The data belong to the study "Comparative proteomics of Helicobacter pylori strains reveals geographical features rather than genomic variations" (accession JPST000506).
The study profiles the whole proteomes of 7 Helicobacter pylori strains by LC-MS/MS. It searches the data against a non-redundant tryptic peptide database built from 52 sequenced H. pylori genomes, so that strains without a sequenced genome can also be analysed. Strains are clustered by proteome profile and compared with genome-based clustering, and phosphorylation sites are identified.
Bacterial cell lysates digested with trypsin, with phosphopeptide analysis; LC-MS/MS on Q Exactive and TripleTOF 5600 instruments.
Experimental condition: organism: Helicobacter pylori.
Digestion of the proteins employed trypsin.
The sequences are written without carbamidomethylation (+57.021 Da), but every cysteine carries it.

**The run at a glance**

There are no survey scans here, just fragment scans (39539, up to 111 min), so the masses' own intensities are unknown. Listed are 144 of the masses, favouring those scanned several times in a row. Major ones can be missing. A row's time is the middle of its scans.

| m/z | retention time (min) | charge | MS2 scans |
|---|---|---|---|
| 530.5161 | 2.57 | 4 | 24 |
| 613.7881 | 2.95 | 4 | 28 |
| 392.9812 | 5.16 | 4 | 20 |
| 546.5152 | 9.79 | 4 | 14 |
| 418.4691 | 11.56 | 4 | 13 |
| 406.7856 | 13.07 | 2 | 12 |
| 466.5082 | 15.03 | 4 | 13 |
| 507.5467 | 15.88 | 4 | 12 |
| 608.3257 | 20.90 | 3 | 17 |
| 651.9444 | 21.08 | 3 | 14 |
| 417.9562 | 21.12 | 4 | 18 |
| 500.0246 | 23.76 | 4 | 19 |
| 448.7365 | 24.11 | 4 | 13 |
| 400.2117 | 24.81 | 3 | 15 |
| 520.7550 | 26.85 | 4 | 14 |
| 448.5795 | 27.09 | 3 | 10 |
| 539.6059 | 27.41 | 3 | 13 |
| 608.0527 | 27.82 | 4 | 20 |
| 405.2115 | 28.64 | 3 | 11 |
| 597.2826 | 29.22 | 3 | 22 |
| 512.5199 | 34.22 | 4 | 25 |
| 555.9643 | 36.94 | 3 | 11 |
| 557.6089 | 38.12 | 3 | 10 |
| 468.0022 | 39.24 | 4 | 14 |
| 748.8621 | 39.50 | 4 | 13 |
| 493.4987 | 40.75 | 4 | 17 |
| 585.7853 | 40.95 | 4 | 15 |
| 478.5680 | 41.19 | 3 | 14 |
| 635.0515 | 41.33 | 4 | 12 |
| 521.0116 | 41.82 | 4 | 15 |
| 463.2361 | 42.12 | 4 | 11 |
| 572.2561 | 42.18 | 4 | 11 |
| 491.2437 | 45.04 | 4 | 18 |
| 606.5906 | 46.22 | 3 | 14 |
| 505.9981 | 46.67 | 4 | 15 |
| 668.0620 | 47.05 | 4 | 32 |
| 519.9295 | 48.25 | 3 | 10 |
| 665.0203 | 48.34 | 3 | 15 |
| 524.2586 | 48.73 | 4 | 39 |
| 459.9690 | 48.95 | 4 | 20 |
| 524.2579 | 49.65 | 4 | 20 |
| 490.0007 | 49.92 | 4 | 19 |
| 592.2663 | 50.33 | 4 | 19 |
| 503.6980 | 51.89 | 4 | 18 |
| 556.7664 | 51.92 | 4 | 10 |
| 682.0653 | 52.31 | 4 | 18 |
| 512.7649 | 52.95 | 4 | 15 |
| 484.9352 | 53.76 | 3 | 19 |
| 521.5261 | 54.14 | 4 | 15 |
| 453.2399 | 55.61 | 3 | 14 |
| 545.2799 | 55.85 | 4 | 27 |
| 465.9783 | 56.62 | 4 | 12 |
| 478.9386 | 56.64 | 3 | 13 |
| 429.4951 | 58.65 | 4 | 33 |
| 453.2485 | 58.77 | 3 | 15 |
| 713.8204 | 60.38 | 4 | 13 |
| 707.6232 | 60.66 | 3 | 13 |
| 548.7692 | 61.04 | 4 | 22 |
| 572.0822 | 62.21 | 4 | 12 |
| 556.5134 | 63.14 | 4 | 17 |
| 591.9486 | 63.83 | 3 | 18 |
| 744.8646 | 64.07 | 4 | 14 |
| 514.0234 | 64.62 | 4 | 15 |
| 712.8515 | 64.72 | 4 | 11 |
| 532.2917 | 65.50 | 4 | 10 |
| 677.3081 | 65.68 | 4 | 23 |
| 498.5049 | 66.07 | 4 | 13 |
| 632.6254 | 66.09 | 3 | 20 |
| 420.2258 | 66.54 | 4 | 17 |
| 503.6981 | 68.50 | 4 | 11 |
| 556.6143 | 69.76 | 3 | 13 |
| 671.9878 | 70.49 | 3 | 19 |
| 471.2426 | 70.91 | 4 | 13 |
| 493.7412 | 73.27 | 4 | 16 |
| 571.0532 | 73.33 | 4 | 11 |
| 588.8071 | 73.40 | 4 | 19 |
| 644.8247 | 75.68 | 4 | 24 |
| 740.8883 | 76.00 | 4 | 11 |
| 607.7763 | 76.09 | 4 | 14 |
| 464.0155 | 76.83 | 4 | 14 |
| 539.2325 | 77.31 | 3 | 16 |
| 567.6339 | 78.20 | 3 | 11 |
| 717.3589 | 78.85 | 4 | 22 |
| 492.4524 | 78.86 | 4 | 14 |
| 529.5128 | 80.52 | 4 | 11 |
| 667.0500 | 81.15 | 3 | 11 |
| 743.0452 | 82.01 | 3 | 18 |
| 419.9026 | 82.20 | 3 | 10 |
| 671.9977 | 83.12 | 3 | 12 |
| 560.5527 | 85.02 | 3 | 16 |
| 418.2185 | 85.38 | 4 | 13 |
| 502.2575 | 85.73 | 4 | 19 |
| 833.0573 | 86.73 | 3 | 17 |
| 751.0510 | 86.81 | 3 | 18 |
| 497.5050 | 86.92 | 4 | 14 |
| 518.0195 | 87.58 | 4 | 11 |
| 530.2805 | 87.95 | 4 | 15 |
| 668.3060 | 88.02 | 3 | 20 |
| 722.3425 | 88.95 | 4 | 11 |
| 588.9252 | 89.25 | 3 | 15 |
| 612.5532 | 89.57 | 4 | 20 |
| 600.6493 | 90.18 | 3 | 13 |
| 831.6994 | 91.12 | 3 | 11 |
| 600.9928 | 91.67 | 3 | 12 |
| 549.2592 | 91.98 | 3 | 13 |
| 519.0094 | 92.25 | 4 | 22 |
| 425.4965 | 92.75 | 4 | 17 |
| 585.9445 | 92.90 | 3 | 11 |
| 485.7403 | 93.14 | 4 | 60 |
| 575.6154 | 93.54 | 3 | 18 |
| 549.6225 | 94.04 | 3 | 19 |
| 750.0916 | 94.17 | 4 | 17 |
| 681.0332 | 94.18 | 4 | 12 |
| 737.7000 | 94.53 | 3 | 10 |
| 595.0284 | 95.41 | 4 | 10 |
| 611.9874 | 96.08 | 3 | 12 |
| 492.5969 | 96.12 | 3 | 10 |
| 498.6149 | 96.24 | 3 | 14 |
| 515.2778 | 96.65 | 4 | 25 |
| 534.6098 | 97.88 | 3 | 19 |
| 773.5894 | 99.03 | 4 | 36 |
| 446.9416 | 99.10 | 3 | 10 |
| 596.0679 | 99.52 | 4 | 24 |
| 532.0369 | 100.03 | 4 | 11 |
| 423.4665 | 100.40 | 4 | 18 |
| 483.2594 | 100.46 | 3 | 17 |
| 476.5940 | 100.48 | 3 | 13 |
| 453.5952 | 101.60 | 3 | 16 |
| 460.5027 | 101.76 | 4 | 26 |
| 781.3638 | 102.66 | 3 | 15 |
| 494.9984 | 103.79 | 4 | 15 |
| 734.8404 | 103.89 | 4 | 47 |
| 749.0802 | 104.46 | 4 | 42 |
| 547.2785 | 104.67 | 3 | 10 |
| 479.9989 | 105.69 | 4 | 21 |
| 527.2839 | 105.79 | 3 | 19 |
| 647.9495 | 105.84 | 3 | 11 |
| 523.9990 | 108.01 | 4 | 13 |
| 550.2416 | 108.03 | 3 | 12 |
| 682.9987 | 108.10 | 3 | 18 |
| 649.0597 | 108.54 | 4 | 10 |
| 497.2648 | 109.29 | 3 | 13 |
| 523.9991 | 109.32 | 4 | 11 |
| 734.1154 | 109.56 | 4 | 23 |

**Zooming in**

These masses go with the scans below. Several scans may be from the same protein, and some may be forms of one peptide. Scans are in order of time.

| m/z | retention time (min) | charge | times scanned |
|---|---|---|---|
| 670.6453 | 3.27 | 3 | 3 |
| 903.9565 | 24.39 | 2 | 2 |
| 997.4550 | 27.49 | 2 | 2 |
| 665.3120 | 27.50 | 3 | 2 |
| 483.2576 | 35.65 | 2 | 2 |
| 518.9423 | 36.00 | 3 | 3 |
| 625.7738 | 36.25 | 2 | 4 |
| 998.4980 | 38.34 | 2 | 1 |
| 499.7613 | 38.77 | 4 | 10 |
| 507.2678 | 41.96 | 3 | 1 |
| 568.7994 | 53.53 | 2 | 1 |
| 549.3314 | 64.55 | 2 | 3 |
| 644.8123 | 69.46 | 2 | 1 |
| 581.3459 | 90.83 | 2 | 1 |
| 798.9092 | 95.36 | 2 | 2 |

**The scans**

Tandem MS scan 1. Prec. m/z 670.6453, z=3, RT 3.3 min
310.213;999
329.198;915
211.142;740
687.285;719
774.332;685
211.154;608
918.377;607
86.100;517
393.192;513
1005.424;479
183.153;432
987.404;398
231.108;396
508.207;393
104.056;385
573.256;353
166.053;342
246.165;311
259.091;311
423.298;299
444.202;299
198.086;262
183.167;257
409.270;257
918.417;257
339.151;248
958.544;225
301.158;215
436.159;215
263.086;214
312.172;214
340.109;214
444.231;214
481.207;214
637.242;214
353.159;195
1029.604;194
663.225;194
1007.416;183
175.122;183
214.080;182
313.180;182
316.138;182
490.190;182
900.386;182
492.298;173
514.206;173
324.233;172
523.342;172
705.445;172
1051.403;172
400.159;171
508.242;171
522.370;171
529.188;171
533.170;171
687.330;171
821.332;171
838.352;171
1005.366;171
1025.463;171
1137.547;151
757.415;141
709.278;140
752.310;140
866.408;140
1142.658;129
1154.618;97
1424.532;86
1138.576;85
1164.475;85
Candidates, best first:
  IPIVVNSSMSGSSNEDM[+15.9949]AR (very high, 99%)
Identified fragments:
ion	m/z
int. PIV	310.213
y3-CH4SO	329.198
b2	211.142
y7-CH4SO	774.332
y3	393.192
y10-CH4SO	1005.424
a2	183.153
y4	508.207
immonium M	104.056
y5-CH4SO	573.256
y2	246.165
b4	423.298
y5	637.242
y1	175.122
y4-H2O	490.190
y17 2+	900.386
b3	324.233
b7-H2O	705.445
y10-H2O	1051.403
b5	522.370
y7-NH3	821.332
y7	838.352
b12-H2O	1154.618

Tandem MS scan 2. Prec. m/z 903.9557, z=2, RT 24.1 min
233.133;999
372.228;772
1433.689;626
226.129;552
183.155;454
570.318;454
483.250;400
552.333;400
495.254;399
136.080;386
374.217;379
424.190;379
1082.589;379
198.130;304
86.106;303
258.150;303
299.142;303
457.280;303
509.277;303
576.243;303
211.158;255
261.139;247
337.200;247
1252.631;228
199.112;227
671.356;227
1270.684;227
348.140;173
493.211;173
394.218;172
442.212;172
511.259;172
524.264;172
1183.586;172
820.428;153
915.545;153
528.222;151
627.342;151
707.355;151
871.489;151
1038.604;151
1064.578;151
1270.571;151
Candidates, best first:
  IPYYSTPNSITPTPQK (very high, 99%)
Identified fragments:
ion	m/z
y3	372.228
y13	1433.689
a2	183.155
y5	570.318
y5-H2O	552.333
b3	374.217
int. PYY	424.190
y10	1082.589
y2-NH3	258.150
y12-H2O	1252.631
int. TP	199.112
y6	671.356
y12	1270.684
y11	1183.586
y12-NH3 2+	627.342
b6-H2O	707.355
y8	871.489
y10-H2O	1064.578

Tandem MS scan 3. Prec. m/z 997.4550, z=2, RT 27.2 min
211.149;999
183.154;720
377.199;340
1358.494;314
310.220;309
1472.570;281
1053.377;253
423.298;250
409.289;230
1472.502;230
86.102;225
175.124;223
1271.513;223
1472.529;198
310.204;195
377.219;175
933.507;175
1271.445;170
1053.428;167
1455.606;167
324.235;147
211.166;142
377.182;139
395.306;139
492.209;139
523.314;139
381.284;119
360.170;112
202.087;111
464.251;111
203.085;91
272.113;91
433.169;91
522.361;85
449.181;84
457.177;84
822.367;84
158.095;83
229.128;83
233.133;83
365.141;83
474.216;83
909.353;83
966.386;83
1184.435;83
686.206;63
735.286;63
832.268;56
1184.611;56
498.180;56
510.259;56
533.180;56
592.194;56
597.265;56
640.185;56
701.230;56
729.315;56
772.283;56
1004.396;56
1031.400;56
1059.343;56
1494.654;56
Against scan 1, the neutral mass is about 16.02 Da lighter. The peaks in common include scan 1's b2, b3, b4, b5 and y1.
Candidates, best first:
  IPIVVNSSMSGSSNEDMAR (very high, 99%)
Identified fragments:
ion	m/z
b2	211.149
a2	183.154
y3	377.199
y13	1358.494
y14	1472.570
b4	423.298
y1	175.124
y12	1271.513
y10	1053.428
b3	324.235
a4	395.306
y4	492.209
y3-NH3	360.170
int. MA	203.085
b5	522.361
y7	822.367
y1-NH3	158.095
y2-NH3	229.128
y4-H2O	474.216
y8	909.353
y9	966.386
y11	1184.435
y6	735.286

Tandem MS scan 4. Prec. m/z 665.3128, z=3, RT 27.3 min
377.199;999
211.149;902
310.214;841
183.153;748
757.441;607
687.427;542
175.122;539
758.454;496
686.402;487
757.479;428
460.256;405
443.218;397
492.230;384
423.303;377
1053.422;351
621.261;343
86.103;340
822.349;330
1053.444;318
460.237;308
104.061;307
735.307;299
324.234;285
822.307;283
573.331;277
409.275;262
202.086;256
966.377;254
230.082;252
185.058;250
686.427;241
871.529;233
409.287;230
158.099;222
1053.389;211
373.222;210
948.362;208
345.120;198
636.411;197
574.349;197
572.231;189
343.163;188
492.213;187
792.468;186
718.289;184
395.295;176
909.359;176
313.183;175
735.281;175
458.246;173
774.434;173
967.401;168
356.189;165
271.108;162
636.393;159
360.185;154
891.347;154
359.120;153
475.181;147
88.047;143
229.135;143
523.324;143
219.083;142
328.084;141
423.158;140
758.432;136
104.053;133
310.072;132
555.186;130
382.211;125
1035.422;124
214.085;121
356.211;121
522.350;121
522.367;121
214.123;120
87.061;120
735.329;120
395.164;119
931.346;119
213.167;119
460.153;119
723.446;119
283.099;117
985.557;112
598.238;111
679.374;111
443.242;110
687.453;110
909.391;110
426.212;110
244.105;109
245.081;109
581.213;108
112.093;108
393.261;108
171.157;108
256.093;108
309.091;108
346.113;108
Same neutral mass as scan 3, at another charge and at about the same time. The peaks in common include scan 3's b4, b5, y1, y3, y7, y8, y9 and y10.
Candidates, best first:
  IPIVVNSSMSGSSNEDMAR (very high, 99%)
Identified fragments:
ion	m/z
y3	377.199
b2	211.149
int. PIV	310.214
a2	183.153
y1	175.122
y4	492.230
b4	423.303
y10	1053.422
y5	621.261
y7	822.349
y6	735.307
b3	324.234
y9	966.377
int. PIVV	409.287
y1-NH3	158.099
y9-H2O	948.362
b6	636.411
b8-H2O	792.468
y6-NH3	718.289
y8	909.359
y3-NH3	360.185
y8-H2O	891.347
int. NED	359.120
y4-NH3	475.181
y2-NH3	229.135
int. PIVVN	523.324
immonium M	104.053
y10-H2O	1035.422
b5	522.367
b7	723.446
Another precursor seems to contribute: DNDNLALISPTR (2+, m/z 664.84): b2 230.082, y3 373.222, y4 460.256, b5 572.231, y5 573.331, y6 686.427

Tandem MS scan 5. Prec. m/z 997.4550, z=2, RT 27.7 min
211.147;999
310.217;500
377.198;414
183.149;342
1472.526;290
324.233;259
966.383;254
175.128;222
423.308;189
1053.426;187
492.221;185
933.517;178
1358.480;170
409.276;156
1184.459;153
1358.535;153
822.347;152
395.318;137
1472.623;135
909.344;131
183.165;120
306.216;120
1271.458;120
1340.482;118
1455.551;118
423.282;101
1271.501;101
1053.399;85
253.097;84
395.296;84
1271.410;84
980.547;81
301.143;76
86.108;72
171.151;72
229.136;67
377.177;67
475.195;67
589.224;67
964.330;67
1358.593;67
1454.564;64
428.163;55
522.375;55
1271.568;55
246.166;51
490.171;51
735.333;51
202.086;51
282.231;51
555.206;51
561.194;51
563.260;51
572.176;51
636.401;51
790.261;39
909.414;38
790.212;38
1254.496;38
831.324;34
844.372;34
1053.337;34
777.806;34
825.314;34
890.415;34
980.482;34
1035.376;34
The same precursor as scan 3. The peaks in common include scan 3's b4, y3, y4, y8, y9, y10, y11 and y12.
Candidates, best first:
  IPIVVNSSMSGSSNEDMAR (very high, 99%)
Identified fragments:
ion	m/z
b2	211.147
int. PIV	310.217
y3	377.198
a2	183.149
y14	1472.526
b3	324.233
y9	966.383
b4	423.308
y10	1053.426
y4	492.221
int. PIVV	409.276
y11	1184.459
y13	1358.535
y7	822.347
y8	909.344
b3-H2O	306.216
y13-H2O	1340.482
y14-NH3	1455.551
y12	1271.501
y2-NH3	229.136
y4-NH3	475.195
y14-H2O	1454.564
b5	522.375
y6	735.333
int. NS	202.086
b6	636.401
y12-NH3	1254.496
y15-NH3 2+	777.806
y10-H2O	1035.376

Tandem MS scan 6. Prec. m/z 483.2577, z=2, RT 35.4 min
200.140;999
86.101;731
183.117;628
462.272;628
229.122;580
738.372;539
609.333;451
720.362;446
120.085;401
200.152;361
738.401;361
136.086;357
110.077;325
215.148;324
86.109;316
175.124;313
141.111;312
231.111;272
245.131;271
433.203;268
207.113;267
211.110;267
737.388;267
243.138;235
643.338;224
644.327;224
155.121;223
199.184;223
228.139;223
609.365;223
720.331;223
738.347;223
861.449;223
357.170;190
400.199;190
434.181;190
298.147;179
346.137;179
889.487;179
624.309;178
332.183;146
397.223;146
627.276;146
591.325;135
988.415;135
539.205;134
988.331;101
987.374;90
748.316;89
Candidates, best first:
  NLEFSLSR (very high, 99%)
Identified fragments:
ion	m/z
a2	200.140
y4	462.272
y6	738.372
y5	609.333
y6-H2O	720.362
y1	175.124
y2-NH3	245.131
b2-NH3	211.110
b2	228.139
b3	357.170
y5-H2O	591.325

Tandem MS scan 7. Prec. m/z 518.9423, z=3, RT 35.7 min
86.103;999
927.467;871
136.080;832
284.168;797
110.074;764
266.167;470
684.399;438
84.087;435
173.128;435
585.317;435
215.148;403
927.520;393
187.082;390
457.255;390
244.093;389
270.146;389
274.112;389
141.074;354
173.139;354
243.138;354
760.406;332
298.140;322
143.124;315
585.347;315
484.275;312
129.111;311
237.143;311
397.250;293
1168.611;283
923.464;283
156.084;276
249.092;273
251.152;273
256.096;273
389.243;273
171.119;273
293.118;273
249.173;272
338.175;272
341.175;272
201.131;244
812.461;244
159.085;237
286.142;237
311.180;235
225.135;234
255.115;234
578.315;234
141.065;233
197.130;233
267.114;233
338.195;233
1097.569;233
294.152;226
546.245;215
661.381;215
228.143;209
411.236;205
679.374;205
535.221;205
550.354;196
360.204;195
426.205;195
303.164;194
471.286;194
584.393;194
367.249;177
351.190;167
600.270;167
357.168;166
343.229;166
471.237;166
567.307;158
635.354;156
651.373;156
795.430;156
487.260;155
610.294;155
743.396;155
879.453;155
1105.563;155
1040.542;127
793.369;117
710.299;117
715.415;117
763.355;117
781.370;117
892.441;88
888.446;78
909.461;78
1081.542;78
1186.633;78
Candidates, best first:
  ADSLAGIDQVTSLHK (very high, 99%)
Identified fragments:
ion	m/z
y8	927.467
y2	284.168
immonium H	110.074
y6	684.399
b3	274.112
y5	585.347
y4	484.275
y3	397.250
y11	1168.611
b3-H2O	256.096
int. SLH	338.175
y7	812.461
y10	1097.569
int. IDQ	357.168
y5-H2O	567.307
y7-NH3	795.430
b7-H2O	610.294
y9	1040.542
y8-H2O	909.461

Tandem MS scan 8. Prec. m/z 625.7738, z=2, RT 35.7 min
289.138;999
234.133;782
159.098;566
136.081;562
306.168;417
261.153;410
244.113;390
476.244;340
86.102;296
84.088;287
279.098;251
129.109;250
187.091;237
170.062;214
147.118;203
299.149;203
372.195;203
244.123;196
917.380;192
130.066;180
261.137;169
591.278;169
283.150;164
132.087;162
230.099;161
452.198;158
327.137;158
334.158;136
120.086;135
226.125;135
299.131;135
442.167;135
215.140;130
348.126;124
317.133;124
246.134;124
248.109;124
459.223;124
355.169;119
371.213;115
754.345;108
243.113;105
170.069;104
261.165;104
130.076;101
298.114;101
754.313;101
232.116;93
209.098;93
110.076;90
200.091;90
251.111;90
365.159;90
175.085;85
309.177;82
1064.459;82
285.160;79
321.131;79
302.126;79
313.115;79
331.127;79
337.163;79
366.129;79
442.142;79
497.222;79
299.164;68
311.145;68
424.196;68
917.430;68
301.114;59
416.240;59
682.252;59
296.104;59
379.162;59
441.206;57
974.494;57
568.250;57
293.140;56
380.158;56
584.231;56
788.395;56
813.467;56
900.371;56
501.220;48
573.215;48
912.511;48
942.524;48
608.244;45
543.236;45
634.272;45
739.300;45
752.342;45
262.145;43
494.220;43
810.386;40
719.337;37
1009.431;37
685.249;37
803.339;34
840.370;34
Candidates, best first:
  WFYYDSQNK (very high, 99%)
Identified fragments:
ion	m/z
a1	159.098
a2	306.168
y2	261.153
y4	476.244
y1	147.118
y3-NH3	372.195
y2-NH3	244.123
y7	917.380
y5	591.278
b2	334.158
int. YYD	442.167
int. YDS-H2O	348.126
y4-NH3	459.223
y6	754.345
y8	1064.459
int. DSQ-H2O	313.115
int. DSQ	331.127
int. YDS	366.129
b3	497.222
y7-NH3	900.371

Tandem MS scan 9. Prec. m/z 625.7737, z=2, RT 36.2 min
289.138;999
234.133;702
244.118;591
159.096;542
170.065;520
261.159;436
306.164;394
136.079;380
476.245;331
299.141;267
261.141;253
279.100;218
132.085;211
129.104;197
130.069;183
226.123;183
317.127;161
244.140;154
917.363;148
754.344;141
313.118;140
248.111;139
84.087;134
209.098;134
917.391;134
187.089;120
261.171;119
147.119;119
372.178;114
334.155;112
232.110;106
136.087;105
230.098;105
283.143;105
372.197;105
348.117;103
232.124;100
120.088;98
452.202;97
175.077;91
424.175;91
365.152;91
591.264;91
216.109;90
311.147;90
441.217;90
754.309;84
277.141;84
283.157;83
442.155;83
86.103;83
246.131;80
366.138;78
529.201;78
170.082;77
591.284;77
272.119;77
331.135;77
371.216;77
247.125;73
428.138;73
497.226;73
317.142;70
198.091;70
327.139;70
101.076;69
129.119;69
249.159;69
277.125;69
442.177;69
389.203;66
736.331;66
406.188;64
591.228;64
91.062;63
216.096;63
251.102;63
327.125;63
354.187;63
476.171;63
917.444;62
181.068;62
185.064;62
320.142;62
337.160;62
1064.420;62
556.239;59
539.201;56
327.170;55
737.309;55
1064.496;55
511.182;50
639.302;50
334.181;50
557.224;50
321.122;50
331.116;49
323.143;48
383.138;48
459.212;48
The same precursor as scan 8. Shared peaks include scan 8's b2, b3, y2, y4, y5, y6 and y7.
Candidates, best first:
  WFYYDSQNK (very high, 99%)
Identified fragments:
ion	m/z
a1	159.096
y2	261.159
a2	306.164
y4	476.245
y1-H2O	129.104
y6	754.344
y7	917.391
y3-NH3	372.178
b2	334.155
y5	591.264
b3	497.226
y3	389.203
y6-H2O	736.331
y6-NH3	737.309
y8	1064.496
y7 2+	459.212

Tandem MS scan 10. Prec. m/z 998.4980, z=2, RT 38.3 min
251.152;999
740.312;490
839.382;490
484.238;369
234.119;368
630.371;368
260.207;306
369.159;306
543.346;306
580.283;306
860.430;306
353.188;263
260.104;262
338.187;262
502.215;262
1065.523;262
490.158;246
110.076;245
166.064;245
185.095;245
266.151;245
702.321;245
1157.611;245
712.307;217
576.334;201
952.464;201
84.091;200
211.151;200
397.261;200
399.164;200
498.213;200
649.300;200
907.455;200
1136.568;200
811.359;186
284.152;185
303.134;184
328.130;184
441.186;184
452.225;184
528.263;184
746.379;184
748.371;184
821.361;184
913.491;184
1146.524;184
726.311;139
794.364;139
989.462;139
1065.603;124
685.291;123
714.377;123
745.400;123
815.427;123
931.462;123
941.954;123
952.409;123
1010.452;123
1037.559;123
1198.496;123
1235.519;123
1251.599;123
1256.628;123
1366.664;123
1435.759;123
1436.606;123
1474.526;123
Candidates, best first:
  IHSNQCVLLADDSPSVLK (very high, 99%)
Identified fragments:
ion	m/z
b2	251.152
b6	740.312
b7	839.382
y6	630.371
y5	543.346
b5	580.283
y8	860.430
b3	338.187
b9	1065.523
y11	1157.611
a6	712.307
b8	952.464
b10	1136.568
b4	452.225
b7-H2O	821.361
y9-H2O	913.491
precursor-H2O 2+	989.462
y7	745.400
y9	931.462
y17 2+	941.954
a9	1037.559
b11	1251.599
b12	1366.664
b13-NH3	1436.606

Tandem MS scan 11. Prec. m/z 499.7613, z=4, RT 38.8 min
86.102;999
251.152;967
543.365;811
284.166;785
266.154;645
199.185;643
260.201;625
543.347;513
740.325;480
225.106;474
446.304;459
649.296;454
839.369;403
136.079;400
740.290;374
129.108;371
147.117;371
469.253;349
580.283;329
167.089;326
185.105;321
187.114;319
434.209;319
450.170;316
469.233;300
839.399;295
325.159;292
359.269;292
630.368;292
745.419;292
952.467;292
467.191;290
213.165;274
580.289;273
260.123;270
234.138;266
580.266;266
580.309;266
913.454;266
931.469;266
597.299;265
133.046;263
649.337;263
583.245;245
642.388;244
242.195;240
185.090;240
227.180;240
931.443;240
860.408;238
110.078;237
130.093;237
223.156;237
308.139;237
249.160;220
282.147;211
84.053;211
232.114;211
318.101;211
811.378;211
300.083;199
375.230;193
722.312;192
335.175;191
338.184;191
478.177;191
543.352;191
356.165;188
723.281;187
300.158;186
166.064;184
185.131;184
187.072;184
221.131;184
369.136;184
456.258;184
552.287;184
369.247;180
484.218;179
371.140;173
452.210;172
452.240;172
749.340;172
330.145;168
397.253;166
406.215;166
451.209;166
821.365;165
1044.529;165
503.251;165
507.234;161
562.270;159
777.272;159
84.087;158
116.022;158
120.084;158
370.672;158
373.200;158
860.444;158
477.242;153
The same neutral mass as scan 10, at another charge and at about the same time. Recurring here: that scan's b5, b6, b7, b8, y5, y6, y8 and y9.
Candidates, best first:
  IHSNQCVLLADDSPSVLK (very high, 99%)
Identified fragments:
ion	m/z
b2	251.152
int. PSV	284.166
int. PSV-H2O	266.154
y2	260.201
b6	740.325
y4	446.304
b7	839.369
y1	147.117
b5	580.283
b4-H2O	434.209
y3	359.269
y6	630.368
y7	745.419
b8	952.467
y9-H2O	913.454
y9	931.469
immonium C(cam)	133.046
b16-NH3 2+	860.408
a2	223.156
int. DDS	318.101
int. DDS-H2O	300.083
b6-H2O	722.312
b3	338.184
y5	543.352
b6-NH3	723.281
int. LAD	300.158
a5	552.287
b4	452.240
int. SNQ	330.145
int. PSVL	397.253
b7-H2O	821.365
y10	1044.529
b5-H2O	562.270
b6 2+	370.672
y7 2+	373.200
y8	860.444

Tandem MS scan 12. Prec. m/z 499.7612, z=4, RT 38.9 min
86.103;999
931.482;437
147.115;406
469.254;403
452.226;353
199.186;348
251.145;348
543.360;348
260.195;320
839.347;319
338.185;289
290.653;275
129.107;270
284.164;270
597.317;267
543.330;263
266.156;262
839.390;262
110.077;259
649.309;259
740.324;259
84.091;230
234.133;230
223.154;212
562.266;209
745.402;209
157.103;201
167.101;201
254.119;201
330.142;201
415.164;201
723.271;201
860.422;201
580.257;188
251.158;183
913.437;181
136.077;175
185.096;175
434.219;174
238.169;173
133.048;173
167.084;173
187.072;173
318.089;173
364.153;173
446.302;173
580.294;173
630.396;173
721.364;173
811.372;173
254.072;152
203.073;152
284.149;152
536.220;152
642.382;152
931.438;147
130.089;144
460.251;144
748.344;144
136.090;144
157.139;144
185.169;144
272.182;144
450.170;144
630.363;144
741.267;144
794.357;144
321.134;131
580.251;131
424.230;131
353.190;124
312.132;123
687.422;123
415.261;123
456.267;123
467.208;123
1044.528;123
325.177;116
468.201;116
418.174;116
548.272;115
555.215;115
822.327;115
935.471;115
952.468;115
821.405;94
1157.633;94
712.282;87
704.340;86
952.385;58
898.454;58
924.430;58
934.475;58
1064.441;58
Same precursor as scan 11 and at about the same time. Recurring here: that scan's b8, y1, y2, y4, y5, y7, y9 and y10.
Candidates, best first:
  IHSNQCVLLADDSPSVLK (very high, 99%)
Identified fragments:
ion	m/z
y9	931.482
y1	147.115
b4	452.226
b2	251.145
y5	543.360
y2	260.195
b3	338.185
b5 2+	290.653
int. PSV	284.164
int. PSV-H2O	266.156
b7	839.390
b6	740.324
a2	223.154
b5-H2O	562.266
y7	745.402
int. SNQ	330.142
b6-NH3	723.271
y8	860.422
y9-H2O	913.437
b4-H2O	434.219
immonium C(cam)	133.048
y4	446.302
b5	580.294
y6	630.396
y1-NH3	130.089
y5 2+	272.182
a4	424.230
int. SNQ-H2O	312.132
int. HSNQ	467.208
y10	1044.528
b7-NH3	822.327
b8-NH3	935.471
b8	952.468
y15-NH3 2+	821.405
y11	1157.633
b8-H2O	934.475

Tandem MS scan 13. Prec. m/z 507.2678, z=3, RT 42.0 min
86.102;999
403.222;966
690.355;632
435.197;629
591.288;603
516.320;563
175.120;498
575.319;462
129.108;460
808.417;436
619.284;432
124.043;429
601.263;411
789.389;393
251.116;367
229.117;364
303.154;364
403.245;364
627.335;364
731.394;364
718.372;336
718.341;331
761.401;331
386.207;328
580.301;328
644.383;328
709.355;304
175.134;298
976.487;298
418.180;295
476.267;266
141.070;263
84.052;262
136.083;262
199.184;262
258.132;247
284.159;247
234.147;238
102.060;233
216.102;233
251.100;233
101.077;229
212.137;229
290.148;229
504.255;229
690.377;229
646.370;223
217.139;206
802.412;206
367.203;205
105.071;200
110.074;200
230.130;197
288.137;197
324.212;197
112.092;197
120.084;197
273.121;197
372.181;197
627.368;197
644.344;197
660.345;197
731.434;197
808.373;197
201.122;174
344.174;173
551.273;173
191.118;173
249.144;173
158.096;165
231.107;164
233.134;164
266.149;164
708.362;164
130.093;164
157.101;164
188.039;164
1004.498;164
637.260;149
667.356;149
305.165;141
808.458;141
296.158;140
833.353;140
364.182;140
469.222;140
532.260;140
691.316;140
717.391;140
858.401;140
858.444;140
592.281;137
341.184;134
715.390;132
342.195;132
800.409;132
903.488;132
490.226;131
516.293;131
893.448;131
Candidates, best first:
  DYRPSVASQILDR (very high, 99%)
Identified fragments:
ion	m/z
y3	403.222
a6	690.355
b3	435.197
a5	591.288
y4	516.320
y1	175.120
b5	619.284
b5-H2O	601.263
b7	789.389
y5-NH3	627.335
y6	731.394
b6	718.341
a7	761.401
y3-NH3	386.207
y5	644.383
a9	976.487
b3-NH3	418.180
int. PSV	284.159
a2	251.100
y2	290.148
a4	504.255
y7	802.412
y2-NH3	273.121
y1-NH3	158.096
int. PSV-H2O	266.149
b9	1004.498
b4	532.260
b8-H2O	858.401
a5 isotope	592.281

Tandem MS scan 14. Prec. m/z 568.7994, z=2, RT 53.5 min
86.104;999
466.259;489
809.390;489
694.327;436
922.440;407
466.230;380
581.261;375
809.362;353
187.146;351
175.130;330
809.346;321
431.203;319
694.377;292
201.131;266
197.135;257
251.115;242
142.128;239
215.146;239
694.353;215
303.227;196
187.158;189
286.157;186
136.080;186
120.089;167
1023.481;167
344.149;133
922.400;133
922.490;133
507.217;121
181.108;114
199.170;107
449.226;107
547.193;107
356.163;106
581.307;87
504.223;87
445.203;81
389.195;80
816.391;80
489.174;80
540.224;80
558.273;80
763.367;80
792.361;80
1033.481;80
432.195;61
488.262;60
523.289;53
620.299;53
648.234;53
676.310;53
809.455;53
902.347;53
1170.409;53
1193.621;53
Candidates, best first:
  LTIDLDYQR (very high, 99%)
Identified fragments:
ion	m/z
y6	809.390
y7	922.440
y3	466.230
y4	581.261
a2	187.146
b2-H2O	197.135
b2	215.146
y5	694.353
y2-NH3	286.157
y8	1023.481
y3-NH3	449.226
b7-H2O	816.391
y6-NH3	792.361
y5-H2O	676.310

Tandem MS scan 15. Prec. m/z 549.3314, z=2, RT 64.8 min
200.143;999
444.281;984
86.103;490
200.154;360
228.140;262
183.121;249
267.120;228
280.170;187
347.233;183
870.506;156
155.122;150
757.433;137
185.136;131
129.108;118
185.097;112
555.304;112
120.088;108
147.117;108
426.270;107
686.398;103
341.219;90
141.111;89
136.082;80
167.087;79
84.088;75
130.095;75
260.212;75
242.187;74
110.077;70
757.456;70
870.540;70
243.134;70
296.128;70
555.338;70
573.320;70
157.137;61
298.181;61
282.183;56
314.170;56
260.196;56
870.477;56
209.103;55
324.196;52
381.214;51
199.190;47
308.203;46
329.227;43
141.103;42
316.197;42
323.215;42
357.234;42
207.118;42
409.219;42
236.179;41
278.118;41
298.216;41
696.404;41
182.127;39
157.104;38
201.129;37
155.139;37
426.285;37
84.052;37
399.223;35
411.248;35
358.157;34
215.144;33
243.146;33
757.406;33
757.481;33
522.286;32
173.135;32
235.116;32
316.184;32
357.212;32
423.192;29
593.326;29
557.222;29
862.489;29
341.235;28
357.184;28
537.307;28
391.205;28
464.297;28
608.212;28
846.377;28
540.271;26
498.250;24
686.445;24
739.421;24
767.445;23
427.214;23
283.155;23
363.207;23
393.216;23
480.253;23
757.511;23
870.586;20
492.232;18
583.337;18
Candidates, best first:
  NILAIEPSLK (very high, 99%)
Identified fragments:
ion	m/z
a2	200.143
y4	444.281
b2	228.140
int. PSL-H2O	280.170
y3	347.233
y5-H2O	555.304
y1	147.117
y4-H2O	426.270
y6	686.398
b3	341.219
y2-H2O	242.187
y7	757.456
y8	870.540
y5	573.320
int. PSL	298.181
int. AIE	314.170
y2	260.196
b3-NH3	324.196
y3-H2O	329.227
b3-H2O	323.215
int. ILA	298.216
y7-H2O	739.421

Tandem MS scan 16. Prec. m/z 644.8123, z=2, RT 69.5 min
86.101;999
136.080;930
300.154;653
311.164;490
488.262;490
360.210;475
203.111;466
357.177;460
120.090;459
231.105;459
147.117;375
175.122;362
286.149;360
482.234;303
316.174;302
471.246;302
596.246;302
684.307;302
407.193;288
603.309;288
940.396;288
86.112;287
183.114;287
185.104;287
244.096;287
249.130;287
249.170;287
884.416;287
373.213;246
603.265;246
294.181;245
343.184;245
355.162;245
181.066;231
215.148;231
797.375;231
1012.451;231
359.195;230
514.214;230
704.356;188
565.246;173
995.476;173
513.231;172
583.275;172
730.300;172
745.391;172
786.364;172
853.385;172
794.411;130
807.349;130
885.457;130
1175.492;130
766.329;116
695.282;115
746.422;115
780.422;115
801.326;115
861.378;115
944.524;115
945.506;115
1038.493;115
Candidates, best first:
  IYQSLSDMGFK (high, 90%)
Identified fragments:
ion	m/z
y1	147.117
y4	482.234
y6	684.307
y8	884.416
y2	294.181
y7	797.375
y9	1012.451
b9	995.476

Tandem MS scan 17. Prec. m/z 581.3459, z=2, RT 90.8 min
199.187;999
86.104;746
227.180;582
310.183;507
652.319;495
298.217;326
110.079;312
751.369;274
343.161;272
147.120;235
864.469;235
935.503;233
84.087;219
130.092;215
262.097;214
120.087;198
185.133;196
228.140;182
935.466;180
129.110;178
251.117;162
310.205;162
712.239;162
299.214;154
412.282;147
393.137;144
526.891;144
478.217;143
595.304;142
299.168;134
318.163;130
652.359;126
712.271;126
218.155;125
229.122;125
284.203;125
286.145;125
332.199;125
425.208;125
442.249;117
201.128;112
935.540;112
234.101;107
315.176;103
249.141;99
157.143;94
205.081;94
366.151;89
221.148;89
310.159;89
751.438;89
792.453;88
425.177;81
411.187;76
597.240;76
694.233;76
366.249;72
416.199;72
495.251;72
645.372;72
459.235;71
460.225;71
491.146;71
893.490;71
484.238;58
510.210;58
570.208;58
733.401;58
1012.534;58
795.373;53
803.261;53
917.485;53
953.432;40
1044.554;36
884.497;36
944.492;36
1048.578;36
Candidates, best first:
  ILALVGGIDYK (very high, 99%)
Identified fragments:
ion	m/z
a2	199.187
b2	227.180
y2	310.183
y6	652.319
b3	298.217
y7	751.369
int. GGID	343.161
y8	864.469
y9	935.503
y5	595.304
y6-NH3 2+	318.163
y3	425.208
y7-H2O	733.401
y9-H2O	917.485
y10	1048.578

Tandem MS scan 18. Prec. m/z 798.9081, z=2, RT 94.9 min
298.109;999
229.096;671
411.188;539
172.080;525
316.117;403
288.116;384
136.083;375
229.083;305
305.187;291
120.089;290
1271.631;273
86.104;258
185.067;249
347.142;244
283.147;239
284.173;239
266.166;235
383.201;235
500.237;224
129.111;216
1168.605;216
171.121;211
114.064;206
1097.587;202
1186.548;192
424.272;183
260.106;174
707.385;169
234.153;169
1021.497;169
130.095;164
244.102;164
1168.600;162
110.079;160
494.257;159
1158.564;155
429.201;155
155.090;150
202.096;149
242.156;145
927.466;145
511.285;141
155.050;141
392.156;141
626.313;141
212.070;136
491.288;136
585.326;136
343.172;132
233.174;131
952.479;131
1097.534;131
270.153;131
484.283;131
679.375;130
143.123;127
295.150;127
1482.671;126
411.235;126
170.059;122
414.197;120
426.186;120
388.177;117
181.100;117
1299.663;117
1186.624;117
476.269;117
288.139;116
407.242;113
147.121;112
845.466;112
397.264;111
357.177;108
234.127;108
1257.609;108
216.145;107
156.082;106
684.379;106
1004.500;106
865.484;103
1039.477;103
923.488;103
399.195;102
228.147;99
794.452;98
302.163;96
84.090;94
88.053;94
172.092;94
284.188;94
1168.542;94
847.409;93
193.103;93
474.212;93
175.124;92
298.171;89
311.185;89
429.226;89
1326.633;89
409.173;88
Relative to scan 7, the neutral mass is about 42.00 Da heavier. Shared peaks include that scan's y2, y4, y8, y10 and y11. Shifted by that mass: that scan's b3 to 316.117.
Candidates, best first:
  [+42.0106]-ADSLAGIDQVTSLHK (very high, 99%)
Identified fragments:
ion	m/z
b3-H2O	298.109
b4-H2O	411.188
b3	316.117
a3	288.116
b2	229.083
y2	284.173
b5	500.237
y11	1168.605
y10	1097.587
b4	429.201
y8	927.466
y5	585.326
y4	484.283
int. GIDQ	414.197
y3	397.264
int. IDQ	357.177
y6	684.379
y7-H2O	794.452

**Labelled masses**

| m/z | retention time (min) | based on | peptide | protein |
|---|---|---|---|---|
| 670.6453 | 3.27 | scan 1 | IPIVVNSSMSGSSNEDM[+15.9949]AR | cheV1 |
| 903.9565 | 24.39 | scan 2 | IPYYSTPNSITPTPQK | pbp1 |
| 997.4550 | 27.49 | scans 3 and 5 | IPIVVNSSMSGSSNEDMAR | cheV1 |
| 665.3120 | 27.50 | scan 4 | IPIVVNSSMSGSSNEDMAR | cheV1 |
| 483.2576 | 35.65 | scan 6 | NLEFSLSR | pbp1 |
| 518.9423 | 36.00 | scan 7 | ADSLAGIDQVTSLHK | cheV1 |
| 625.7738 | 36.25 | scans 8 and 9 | WFYYDSQNK | cheV1 |
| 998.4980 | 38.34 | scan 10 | IHSNQCVLLADDSPSVLK | cheV1 |
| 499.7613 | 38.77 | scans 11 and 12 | IHSNQCVLLADDSPSVLK | cheV1 |
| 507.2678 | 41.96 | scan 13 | DYRPSVASQILDR | pbp1 |
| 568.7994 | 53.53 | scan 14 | LTIDLDYQR | pbp1 |
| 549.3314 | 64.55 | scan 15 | NILAIEPSLK | pbp1 |
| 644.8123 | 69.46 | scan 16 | IYQSLSDMGFK | pbp1 |
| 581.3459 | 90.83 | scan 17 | ILALVGGIDYK | pbp1 |
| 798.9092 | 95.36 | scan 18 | [+42.0106]-ADSLAGIDQVTSLHK | cheV1 |

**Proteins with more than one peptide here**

- Scans 1, 3, 4, 5, 7, 8, 9, 10, 11, 12 and 18: 4 peptides of Chemotaxis protein CheV1 (cheV1, O24864). These scans cover residues 2-16, 81-89, 193-210 and 276-294 of its 321 residues.
- Scans 2, 6, 13, 14, 15, 16 and 17: 7 peptides of Penicillin binding protein (pbp1, A9ZLW4). These scans cover residues 40-52, 214-221, 286-294, 342-352, 450-460, 611-620 and 637-652 of its 662 residues.